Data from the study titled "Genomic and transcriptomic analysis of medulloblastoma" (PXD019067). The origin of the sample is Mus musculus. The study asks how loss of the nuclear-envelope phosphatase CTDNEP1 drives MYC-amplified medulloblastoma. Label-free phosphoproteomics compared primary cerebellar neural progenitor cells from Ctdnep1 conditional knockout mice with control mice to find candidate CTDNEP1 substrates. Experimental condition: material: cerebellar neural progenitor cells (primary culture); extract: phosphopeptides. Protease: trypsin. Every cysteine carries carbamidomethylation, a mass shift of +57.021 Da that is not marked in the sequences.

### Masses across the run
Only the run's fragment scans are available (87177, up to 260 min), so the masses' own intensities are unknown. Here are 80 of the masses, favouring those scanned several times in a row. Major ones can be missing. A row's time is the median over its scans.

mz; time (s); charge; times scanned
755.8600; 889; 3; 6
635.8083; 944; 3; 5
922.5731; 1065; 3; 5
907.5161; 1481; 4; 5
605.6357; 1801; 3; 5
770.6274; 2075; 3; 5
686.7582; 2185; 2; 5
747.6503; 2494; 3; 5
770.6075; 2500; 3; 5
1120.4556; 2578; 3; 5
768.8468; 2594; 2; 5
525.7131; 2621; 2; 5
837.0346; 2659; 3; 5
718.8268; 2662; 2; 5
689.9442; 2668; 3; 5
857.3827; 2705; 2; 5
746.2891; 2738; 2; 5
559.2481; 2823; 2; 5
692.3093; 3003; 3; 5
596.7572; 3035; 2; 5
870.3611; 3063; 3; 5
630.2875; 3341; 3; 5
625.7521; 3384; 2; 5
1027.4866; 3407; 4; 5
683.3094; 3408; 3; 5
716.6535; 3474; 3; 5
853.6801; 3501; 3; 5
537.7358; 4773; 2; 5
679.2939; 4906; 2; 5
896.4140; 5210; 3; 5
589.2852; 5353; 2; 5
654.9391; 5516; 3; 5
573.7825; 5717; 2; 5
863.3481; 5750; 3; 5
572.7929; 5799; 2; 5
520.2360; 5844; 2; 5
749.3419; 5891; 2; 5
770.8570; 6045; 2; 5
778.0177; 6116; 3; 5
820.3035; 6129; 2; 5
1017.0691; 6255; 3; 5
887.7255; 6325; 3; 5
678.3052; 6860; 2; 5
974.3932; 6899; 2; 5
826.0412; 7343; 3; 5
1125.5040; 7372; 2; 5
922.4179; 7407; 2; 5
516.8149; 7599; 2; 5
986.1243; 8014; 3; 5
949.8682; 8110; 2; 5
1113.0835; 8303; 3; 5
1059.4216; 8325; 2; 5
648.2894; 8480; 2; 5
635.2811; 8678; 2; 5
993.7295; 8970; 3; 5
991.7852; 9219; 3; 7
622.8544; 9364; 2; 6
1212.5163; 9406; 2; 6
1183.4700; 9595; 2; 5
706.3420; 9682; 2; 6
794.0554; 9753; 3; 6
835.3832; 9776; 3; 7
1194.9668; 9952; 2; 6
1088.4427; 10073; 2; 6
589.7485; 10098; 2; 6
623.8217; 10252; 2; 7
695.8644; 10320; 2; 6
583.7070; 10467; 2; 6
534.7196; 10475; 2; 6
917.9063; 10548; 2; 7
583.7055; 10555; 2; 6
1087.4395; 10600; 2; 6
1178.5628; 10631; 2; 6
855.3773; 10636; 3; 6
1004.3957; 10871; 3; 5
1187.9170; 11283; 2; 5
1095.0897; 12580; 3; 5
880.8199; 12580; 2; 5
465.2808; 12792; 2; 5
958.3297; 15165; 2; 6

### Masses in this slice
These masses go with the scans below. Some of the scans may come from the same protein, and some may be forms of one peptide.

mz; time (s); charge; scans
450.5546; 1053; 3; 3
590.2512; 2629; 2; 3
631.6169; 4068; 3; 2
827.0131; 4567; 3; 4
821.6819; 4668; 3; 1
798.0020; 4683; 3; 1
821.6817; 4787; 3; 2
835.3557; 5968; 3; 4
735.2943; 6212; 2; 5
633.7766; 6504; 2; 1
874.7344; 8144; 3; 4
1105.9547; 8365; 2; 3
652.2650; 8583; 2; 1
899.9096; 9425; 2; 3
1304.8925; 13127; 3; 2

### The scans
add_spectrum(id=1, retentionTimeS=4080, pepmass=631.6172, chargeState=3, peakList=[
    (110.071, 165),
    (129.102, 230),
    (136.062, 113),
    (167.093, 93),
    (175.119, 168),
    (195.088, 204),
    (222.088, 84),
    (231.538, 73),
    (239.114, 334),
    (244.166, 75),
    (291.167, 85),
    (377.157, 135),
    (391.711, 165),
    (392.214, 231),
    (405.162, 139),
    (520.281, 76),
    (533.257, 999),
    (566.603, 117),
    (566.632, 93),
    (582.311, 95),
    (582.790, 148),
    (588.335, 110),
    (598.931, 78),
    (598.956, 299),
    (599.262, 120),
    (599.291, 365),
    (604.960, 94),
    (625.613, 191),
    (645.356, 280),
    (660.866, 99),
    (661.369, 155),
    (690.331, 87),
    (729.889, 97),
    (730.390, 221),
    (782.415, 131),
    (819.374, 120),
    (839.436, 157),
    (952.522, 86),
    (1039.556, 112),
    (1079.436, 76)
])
Potential peptides: {"THS[Phospho]S[Phospho]PALSLGHGPVTGSK": "98%"}
Labelled peaks: 110.071 imm. H, 129.102 y1-H2O+, 239.114 b2+, 291.167 y3+, 391.711 y8++, 392.214 y4+, 520.281 y11++, 588.335 y6+, 598.956 parent-H3PO4+++, 599.291 parent-H3PO4+++ isotope, 625.613 parent-H2O+++, 645.356 y7+, 660.866 y14++, 661.369 y14++ isotope, 782.415 y8+, 839.436 y9+, 952.522 y10+, 1039.556 y11+

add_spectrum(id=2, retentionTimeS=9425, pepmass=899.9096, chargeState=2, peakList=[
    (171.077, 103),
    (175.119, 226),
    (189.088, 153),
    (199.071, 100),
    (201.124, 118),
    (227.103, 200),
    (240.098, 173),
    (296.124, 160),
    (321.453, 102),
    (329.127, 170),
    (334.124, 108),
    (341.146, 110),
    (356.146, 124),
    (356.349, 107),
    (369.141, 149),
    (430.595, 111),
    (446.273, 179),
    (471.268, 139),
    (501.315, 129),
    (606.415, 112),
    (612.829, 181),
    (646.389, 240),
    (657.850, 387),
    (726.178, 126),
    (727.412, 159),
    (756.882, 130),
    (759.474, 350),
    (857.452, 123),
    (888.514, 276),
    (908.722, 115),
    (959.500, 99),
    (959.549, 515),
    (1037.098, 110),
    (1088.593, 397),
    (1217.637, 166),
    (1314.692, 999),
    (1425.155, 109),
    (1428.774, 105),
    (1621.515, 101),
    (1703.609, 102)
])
Potential peptides: {"STS[Phospho]EPEEAELSLSLAR": "95%"}
Labelled peaks: 171.077 b2-H2O+, 175.119 y1+, 189.088 b2+, 201.124 int(LS), 227.103 int(EP), 356.146 int(EPE), 446.273 y4+, 646.389 y6+, 657.850 y12++, 756.882 y14-H3PO4++, 759.474 y7+, 888.514 y8+, 959.549 y9+, 1088.593 y10+, 1217.637 y11+, 1314.692 y12+

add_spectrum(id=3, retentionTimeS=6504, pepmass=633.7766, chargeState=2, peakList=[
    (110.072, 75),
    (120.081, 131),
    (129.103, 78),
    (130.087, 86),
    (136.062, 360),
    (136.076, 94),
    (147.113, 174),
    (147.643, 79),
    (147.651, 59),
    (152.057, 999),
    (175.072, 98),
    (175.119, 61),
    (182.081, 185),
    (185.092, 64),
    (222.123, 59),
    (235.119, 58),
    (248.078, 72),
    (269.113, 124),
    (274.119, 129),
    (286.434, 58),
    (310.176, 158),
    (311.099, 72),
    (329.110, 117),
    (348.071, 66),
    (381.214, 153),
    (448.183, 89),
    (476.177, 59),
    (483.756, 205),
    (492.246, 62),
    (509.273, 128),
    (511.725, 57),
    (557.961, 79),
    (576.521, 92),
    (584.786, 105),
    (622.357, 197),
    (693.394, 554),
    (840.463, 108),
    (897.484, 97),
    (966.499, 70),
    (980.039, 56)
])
Potential peptides: {"SDS[Phospho]GFAIQAYK": "95%"}
Labelled peaks: 120.081 imm. F, 129.103 y1-H2O+, 130.087 y1-NH3+, 136.076 imm. Y, 147.113 y1+, 175.072 a2+, 310.176 y2+, 329.110 b4-H3PO4+, 381.214 y3+, 476.177 b5-H3PO4+, 483.756 y9-H3PO4++, 492.246 y4-NH3+, 509.273 y4+, 584.786 parent-H3PO4++, 622.357 y5+, 693.394 y6+, 840.463 y7+, 897.484 y8+, 966.499 y9-H3PO4+

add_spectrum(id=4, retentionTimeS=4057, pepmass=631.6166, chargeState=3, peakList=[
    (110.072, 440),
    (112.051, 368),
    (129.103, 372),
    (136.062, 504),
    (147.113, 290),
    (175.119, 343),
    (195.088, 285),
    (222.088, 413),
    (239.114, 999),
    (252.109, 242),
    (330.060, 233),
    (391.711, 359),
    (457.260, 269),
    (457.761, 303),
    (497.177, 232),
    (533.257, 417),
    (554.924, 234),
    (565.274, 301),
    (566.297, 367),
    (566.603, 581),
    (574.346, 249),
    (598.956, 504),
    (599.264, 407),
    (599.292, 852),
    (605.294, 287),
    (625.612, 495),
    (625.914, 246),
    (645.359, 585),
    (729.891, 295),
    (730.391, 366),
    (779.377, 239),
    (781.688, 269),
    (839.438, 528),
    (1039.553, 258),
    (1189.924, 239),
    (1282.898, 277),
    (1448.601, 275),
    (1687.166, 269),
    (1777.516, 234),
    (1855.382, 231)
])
The same precursor as scan 1 and at about the same time. Recurring here: scan 1's b2+, y7+, y8++, y9+ and y11+.
Potential peptides: {"THS[Phospho]S[Phospho]PALSLGHGPVTGSK": "85%", "something else": "15%"}
Labelled peaks: 110.072 imm. H, 129.103 y1-H2O+, 147.113 y1+, 239.114 b2+, 252.109 int(GHG), 391.711 y8++, 598.956 parent-H3PO4+++, 599.292 parent-H3PO4+++ isotope, 625.612 parent-H2O+++, 645.359 y7+, 839.438 y9+, 1039.553 y11+

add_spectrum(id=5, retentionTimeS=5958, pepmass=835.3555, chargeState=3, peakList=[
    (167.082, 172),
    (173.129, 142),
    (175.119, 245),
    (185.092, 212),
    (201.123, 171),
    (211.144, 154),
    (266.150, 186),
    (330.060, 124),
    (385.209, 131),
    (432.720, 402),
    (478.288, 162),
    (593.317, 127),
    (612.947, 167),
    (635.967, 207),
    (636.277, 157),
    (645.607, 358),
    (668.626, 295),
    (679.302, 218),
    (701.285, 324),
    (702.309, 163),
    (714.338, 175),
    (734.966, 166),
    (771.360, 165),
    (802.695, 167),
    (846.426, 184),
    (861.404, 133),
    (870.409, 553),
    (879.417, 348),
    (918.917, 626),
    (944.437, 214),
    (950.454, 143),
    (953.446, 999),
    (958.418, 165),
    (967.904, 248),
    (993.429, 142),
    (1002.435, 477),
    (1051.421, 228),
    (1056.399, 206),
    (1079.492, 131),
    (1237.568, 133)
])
Potential peptides: {"LSTTPS[Phospho]PTNS[Phospho]LHEDGVDDFRR": "90%"}
Labelled peaks: 173.129 a2+, 175.119 y1+, 201.123 b2+, 385.209 b4-H2O+, 432.720 y7++, 478.288 y3+, 593.317 y4+, 714.338 y12-H3PO4++, 734.966 y18+++, 771.360 y13-H3PO4++, 802.695 parent-H3PO4+++, 846.426 y7-H2O+, 870.409 y15-H3PO4++, 1002.435 y17-H3PO4++, 1051.421 y17++

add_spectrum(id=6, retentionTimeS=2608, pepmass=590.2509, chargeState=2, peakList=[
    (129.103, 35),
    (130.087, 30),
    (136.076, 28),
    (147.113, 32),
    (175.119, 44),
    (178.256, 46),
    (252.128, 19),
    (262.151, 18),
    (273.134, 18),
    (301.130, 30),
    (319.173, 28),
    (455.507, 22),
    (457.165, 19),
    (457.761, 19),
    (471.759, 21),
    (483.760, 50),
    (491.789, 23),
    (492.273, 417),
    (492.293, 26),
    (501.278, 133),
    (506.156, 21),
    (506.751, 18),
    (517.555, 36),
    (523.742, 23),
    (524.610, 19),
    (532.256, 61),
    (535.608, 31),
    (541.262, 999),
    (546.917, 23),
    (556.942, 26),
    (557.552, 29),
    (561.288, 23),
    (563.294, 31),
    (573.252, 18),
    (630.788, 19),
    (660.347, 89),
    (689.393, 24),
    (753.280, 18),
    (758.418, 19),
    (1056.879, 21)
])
Potential peptides: {"S[Phospho]RS[Phospho]GSIIGSR": "90%", "S[Phospho]RSGS[Phospho]IIGSR": "10%"}
Labelled peaks (first sequence): 175.119 y1+, 262.151 y2+, 319.173 y3+, 457.761 y9-H3PO4++, 506.751 y9++, 541.262 parent-H3PO4++, 689.393 y7+, 758.418 y8-H3PO4+

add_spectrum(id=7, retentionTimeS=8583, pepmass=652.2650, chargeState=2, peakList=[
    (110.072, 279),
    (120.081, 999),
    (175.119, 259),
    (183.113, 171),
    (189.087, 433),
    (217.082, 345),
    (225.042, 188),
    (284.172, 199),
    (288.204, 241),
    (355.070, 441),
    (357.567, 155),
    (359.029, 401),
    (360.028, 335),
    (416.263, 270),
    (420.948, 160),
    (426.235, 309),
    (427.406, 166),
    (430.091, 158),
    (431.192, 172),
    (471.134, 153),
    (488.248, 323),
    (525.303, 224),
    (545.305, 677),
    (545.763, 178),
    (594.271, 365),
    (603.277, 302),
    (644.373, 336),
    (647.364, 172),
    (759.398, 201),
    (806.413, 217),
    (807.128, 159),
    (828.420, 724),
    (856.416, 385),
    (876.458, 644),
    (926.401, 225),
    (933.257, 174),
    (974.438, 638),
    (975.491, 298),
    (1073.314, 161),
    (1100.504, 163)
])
Potential peptides: {"DDFS[Phospho]DVEQLR": "99%"}
Labelled peaks: 120.081 imm. F, 175.119 y1+, 288.204 y2+, 416.263 y3+, 488.248 y8-H3PO4++, 545.305 y4+, 545.763 y9-H3PO4++, 603.277 parent-H3PO4++, 644.373 y5+, 759.398 y6+, 828.420 y7-H3PO4+, 926.401 y7+, 975.491 y8-H3PO4+

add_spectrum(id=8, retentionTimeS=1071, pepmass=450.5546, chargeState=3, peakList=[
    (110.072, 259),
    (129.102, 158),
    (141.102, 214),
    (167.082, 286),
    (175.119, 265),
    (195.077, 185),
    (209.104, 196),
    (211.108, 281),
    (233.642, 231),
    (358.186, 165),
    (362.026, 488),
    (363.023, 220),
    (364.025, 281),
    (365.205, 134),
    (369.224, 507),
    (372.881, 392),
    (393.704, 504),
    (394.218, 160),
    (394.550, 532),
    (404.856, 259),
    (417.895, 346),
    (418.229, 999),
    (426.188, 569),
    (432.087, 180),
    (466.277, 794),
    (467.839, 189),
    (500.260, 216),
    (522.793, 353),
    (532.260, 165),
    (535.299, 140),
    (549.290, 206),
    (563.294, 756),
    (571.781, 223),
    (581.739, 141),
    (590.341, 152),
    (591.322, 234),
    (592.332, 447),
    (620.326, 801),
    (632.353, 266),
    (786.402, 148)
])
Potential peptides: {"AHRPSAPS[Phospho]PPPR": "99%"}
Labelled peaks: 110.072 imm. H, 175.119 y1+, 209.104 b2+, 233.642 y4++, 365.205 b3+, 369.224 y3+, 393.704 b8-H3PO4++, 417.895 parent-H3PO4+++, 466.277 y4+, 532.260 b5-NH3+, 535.299 y5-H3PO4+, 549.290 b5+, 592.332 a6+, 620.326 b6+, 632.353 y6-H3PO4+, 786.402 b8-H3PO4+

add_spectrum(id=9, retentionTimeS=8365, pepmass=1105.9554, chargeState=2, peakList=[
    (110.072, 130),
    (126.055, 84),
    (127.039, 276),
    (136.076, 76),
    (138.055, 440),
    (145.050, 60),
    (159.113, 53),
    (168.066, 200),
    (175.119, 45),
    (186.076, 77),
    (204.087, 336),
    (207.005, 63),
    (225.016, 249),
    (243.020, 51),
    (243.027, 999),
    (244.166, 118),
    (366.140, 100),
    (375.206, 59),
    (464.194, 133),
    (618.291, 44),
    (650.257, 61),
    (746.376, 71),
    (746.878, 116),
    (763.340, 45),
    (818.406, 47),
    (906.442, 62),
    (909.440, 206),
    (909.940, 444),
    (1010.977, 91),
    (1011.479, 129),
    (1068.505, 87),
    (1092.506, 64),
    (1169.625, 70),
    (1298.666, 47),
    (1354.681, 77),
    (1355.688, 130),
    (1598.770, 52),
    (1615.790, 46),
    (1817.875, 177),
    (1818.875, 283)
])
Potential peptides: {"S[Phospho]VASNQSEMEYSSLQDMPK": "55%", "SVASNQS[Phospho]EMEYSSLQDMPK": "20%", "SVAS[Phospho]NQSEMEYSSLQDMPK": "10%", "something else": "15%"}
Labelled peaks (first sequence): 136.076 imm. Y, 244.166 y2+, 375.206 y3+, 618.291 y5+, 818.406 y7+, 1068.505 y9+

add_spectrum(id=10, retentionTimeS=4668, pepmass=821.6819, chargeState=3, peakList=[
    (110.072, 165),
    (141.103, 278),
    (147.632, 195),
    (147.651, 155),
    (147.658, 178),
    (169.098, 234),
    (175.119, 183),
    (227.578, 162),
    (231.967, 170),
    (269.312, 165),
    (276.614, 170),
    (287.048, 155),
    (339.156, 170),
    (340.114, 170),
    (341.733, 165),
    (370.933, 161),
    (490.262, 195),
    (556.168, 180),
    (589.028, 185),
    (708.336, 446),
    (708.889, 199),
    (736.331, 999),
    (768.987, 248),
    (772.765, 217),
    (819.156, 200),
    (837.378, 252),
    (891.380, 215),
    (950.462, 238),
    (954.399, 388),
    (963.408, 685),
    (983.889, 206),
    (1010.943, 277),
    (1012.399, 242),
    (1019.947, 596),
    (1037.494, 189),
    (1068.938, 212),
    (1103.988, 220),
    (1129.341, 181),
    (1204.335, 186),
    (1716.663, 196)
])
Potential peptides: {"ASPALGSGHHDGS[Phospho]GDSLEMSSLDR": "80%", "something else": "20%"}
Labelled peaks: 110.072 imm. H, 141.103 int(PA-CO), 169.098 int(PA), 175.119 y1+, 490.262 y4+, 708.336 y6+, 768.987 y22+++, 837.378 y7+, 891.380 y17-H3PO4++, 950.462 y8+, 963.408 y19-H3PO4++, 983.889 y18++, 1012.399 y19++, 1019.947 y20-H3PO4++, 1037.494 y9+, 1068.938 y20++, 1103.988 y22-H3PO4++

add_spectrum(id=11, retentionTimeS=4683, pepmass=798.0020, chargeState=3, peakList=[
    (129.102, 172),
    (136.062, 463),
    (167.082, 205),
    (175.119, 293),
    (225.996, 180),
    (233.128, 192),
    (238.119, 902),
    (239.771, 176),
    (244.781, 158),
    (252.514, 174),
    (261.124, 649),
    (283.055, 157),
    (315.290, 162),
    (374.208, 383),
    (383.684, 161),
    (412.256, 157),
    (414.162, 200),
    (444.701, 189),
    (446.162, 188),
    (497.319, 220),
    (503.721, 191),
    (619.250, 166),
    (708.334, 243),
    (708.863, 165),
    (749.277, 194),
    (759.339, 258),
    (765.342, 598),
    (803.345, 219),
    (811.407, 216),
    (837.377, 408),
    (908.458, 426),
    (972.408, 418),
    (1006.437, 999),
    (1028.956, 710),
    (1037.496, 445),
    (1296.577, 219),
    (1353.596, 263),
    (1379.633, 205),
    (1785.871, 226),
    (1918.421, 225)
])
Potential peptides: {"S[Phospho]PALGSGHHDGSGDSLEMSSLDR": "90%"}
Labelled peaks: 167.082 b2-H3PO4+, 175.119 y1+, 238.119 b3-H3PO4+, 708.334 y6+, 765.342 parent-H3PO4+++, 803.345 y15++, 837.377 y7+, 972.408 y19++, 1028.956 y20++, 1037.496 y9+, 1296.577 y12+, 1353.596 y13+

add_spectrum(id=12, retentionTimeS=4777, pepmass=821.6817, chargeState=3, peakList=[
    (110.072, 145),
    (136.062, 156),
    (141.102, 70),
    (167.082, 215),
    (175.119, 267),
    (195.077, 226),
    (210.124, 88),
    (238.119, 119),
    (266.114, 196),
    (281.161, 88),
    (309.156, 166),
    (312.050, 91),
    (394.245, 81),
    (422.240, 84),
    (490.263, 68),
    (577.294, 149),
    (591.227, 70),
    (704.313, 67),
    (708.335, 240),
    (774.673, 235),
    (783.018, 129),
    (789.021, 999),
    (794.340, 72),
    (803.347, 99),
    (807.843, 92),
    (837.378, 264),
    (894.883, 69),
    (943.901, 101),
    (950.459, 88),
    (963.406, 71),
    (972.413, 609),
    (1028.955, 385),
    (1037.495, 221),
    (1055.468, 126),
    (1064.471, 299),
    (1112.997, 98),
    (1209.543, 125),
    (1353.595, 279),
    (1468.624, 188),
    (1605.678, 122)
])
Compared with scan 11, the neutral mass is about 71.04 Da heavier. Shared peaks include that scan's y1+, y6+, y7+, y9+, y13+, y15++, y19++ and y20++.
Potential peptides: {"AS[Phospho]PALGSGHHDGSGDSLEMSSLDR": "99%"}
Labelled peaks: 110.072 imm. H, 175.119 y1+, 238.119 b3-H3PO4+, 309.156 b4-H3PO4+, 422.240 b5-H3PO4+, 490.263 y4+, 577.294 y5+, 708.335 y6+, 789.021 parent-H3PO4+++, 794.340 y15-H2O++, 803.347 y15++, 837.378 y7+, 894.883 b19-H3PO4++, 943.901 y18++, 950.459 y8+, 963.406 y19-H2O++, 972.413 y19++, 1028.955 y20++, 1037.495 y9+, 1055.468 y21-H2O++, 1064.471 y21++, 1112.997 y22++, 1209.543 y11+, 1353.595 y13+, 1468.624 y14+, 1605.678 y15+

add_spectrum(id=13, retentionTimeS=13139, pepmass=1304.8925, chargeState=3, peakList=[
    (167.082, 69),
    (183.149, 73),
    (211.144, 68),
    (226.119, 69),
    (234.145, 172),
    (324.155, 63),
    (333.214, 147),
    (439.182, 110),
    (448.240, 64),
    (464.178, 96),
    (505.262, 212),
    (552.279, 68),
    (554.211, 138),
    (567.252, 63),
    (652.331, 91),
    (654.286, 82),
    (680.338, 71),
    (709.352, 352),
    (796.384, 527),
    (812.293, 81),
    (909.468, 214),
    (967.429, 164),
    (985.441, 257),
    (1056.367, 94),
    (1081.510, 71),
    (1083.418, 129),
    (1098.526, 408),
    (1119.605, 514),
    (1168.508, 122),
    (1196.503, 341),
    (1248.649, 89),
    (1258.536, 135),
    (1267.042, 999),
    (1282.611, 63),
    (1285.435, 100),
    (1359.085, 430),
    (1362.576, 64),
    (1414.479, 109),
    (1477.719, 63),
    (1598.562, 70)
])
Potential peptides: {"LPQS[Phospho]GSQSSMIPSPPEDDEEEDNDEPLLSGFGDVSK": "30%", "LPQSGSQSS[Phospho]MIPSPPEDDEEEDNDEPLLSGFGDVSK": "20%", "LPQSGS[Phospho]QSSMIPSPPEDDEEEDNDEPLLSGFGDVSK": "20%", "LPQSGSQS[Phospho]SMIPSPPEDDEEEDNDEPLLSGFGDVSK": "20%"}
Labelled peaks (first sequence): 183.149 a2+, 211.144 b2+, 226.119 int(PQ), 234.145 y2+, 324.155 int(PPE), 333.214 y3+, 439.182 int(PPED), 448.240 y4+, 505.262 y5+, 552.279 b6-H3PO4+, 554.211 int(PPEDD), 652.331 y6+, 680.338 b7-H3PO4+, 709.352 y7+, 796.384 y8+, 909.468 y9+, 985.441 b10-H3PO4+, 1083.418 b10+, 1098.526 b11-H3PO4+, 1119.605 y11+, 1168.508 a11+, 1196.503 b11+, 1248.649 y12+, 1258.536 y23-NH3++, 1267.042 y23++, 1282.611 b13-H3PO4+, 1359.085 y25++, 1362.576 b13-H2O+, 1477.719 y14+

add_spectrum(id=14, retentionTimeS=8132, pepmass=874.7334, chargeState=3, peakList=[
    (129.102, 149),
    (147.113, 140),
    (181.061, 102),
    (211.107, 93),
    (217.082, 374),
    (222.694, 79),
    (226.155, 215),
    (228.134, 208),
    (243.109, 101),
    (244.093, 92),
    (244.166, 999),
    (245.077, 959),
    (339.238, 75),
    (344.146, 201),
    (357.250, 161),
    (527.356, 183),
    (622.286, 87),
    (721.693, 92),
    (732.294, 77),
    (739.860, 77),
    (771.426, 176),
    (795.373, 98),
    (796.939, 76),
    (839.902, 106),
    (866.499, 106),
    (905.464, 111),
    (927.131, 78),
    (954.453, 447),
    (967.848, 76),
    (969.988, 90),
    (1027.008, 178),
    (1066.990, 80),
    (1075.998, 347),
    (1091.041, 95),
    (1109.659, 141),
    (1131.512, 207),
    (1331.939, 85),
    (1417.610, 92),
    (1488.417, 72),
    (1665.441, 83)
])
Potential peptides: {"DEVQNEGTAAESDS[Phospho]PLKEDGLLPK": "75%", "DEVQNEGTAAES[Phospho]DSPLKEDGLLPK": "20%"}
Labelled peaks (first sequence): 129.102 y1-H2O+, 147.113 y1+, 217.082 a2+, 226.155 y2-H2O+, 228.134 int(VQ), 243.109 int(QN), 244.093 int(NE), 244.166 y2+, 245.077 b2+, 339.238 y3-H2O+, 344.146 b3+, 357.250 y3+, 527.356 y5+, 739.860 y13++, 771.426 y7+, 795.373 y14-H2O++, 839.902 y15++, 905.464 y18-H3PO4++, 954.453 y18++, 969.988 y19-H3PO4++, 1027.008 y20-H3PO4++, 1066.990 y20-H2O++, 1075.998 y20++, 1091.041 y21-H3PO4++, 1109.659 y10+, 1131.512 y21-NH3++

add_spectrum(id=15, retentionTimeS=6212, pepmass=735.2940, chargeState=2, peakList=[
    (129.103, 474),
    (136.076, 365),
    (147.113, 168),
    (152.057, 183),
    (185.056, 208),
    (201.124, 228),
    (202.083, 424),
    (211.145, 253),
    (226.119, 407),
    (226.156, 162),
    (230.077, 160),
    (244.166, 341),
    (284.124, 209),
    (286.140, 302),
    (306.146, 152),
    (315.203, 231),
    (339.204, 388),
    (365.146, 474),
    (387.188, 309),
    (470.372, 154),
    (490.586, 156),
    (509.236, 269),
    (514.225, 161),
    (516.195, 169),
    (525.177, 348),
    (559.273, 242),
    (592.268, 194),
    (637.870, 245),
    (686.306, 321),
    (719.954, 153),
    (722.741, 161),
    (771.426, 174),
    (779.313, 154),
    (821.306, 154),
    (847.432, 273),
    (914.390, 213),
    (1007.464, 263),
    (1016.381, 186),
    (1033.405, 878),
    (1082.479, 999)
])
Potential peptides: {"LPQPPEGQCYS[Phospho]N": "90%"}
Labelled peaks: 136.076 imm. Y, 202.083 y2-H3PO4+, 211.145 b2+, 284.124 int(PEG), 339.204 b3+, 365.146 y3-H3PO4+, 509.236 int(PPEGQ), 525.177 y4-H3PO4+, 686.306 parent-H3PO4++, 847.432 b8+, 1007.464 b9+, 1033.405 y9-H3PO4+

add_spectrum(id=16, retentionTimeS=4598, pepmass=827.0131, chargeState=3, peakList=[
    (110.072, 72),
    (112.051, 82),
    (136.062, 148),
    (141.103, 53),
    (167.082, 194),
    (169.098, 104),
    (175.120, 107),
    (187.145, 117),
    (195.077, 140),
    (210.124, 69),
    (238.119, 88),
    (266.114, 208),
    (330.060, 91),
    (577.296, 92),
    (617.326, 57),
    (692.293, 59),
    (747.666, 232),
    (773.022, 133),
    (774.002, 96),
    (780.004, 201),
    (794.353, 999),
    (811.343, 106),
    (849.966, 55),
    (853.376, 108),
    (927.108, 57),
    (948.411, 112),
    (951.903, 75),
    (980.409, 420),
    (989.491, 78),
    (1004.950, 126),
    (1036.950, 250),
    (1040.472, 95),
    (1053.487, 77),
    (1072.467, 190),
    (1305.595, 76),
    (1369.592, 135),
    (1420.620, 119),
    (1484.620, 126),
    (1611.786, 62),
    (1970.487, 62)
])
Against scan 12, this peptide measures about 15.99 Da heavier. Recurring here: scan 12's y1+ and y5+. Moved by the same mass, divided by the ion's charge: that scan's y7+ to 853.376, y9+ to 1053.487, y13+ to 1369.592, y14+ to 1484.620, y15++ to 811.343.
Potential peptides: {"AS[Phospho]PALGSGHHDGSGDSLEM[Oxidation]SSLDR": "90%"}
Labelled peaks: 110.072 imm. H, 141.103 int(PA-CO), 169.098 int(PA), 175.120 y1+, 238.119 b3-H3PO4+, 577.296 y5+, 747.666 y22+++, 794.353 parent-H3PO4+++, 811.343 y15++, 853.376 y7+, 948.411 y19-CH4SO++, 951.903 y18++, 980.409 y19++, 989.491 y9-CH4SO+, 1004.950 y20-CH4SO++, 1036.950 y20++, 1040.472 y21-CH4SO++, 1053.487 y9+, 1072.467 y21++, 1305.595 y13-CH4SO+, 1369.592 y13+, 1420.620 y14-CH4SO+, 1484.620 y14+

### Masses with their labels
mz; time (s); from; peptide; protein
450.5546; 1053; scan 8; AHRPSAPS[Phospho]PPPR; Lysmd2
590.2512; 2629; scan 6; S[Phospho]RS[Phospho]GSIIGSR (site uncertain); Srsf7
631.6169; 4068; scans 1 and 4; THS[Phospho]S[Phospho]PALSLGHGPVTGSK; Psd2
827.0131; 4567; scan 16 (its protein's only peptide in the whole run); AS[Phospho]PALGSGHHDGSGDSLEM[Oxidation]SSLDR; Tomm70 (rests on one peptide)
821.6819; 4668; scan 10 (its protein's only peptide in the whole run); ASPALGSGHHDGS[Phospho]GDSLEMSSLDR (uncertain); Tomm70, if the peptide is right (rests on one peptide)
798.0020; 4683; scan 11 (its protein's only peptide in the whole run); S[Phospho]PALGSGHHDGSGDSLEMSSLDR; Tomm70 (rests on one peptide)
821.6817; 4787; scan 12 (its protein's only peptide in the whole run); AS[Phospho]PALGSGHHDGSGDSLEMSSLDR; Tomm70 (rests on one peptide)
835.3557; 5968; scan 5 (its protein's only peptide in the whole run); LSTTPS[Phospho]PTNS[Phospho]LHEDGVDDFRR; Tox4 (rests on one peptide)
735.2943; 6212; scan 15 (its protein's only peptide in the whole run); LPQPPEGQCYS[Phospho]N; Ube2v1 (rests on one peptide)
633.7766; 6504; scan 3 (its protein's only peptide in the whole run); SDS[Phospho]GFAIQAYK; P33monox (rests on one peptide)
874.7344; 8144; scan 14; DEVQNEGTAAESDS[Phospho]PLKEDGLLPK (site uncertain); Ccar2
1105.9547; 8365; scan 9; S[Phospho]VASNQSEMEYSSLQDMPK (site uncertain); Ccar2
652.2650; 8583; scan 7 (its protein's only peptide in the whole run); DDFS[Phospho]DVEQLR; Ndfip2 (rests on one peptide)
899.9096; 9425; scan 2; STS[Phospho]EPEEAELSLSLAR; Lysmd2
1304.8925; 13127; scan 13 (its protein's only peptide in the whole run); LPQS[Phospho]GSQSSMIPSPPEDDEEEDNDEPLLSGFGDVSK (site uncertain); Rabgap1 (rests on one peptide)

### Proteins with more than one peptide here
- Scans 2 and 8: 2 peptides of LysM and putative peptidoglycan-binding domain-containing protein 2 (Lysmd2, Q9D7V2). These scans cover residues 17-28 and 31-46 of its 215 residues.
- Scans 9 and 14: 2 peptides of Cell cycle and apoptosis regulator protein 2 (Ccar2, Q8VDP4). These scans cover residues 599-622 and 674-692 of its 922 residues.
- Scans 11, 12 and 16: 2 peptides of Mitochondrial import receptor subunit TOM70 (Tomm70, Q9CZW5). These scans cover residues 93-116 of its 611 residues. Scan 10 may belong here too.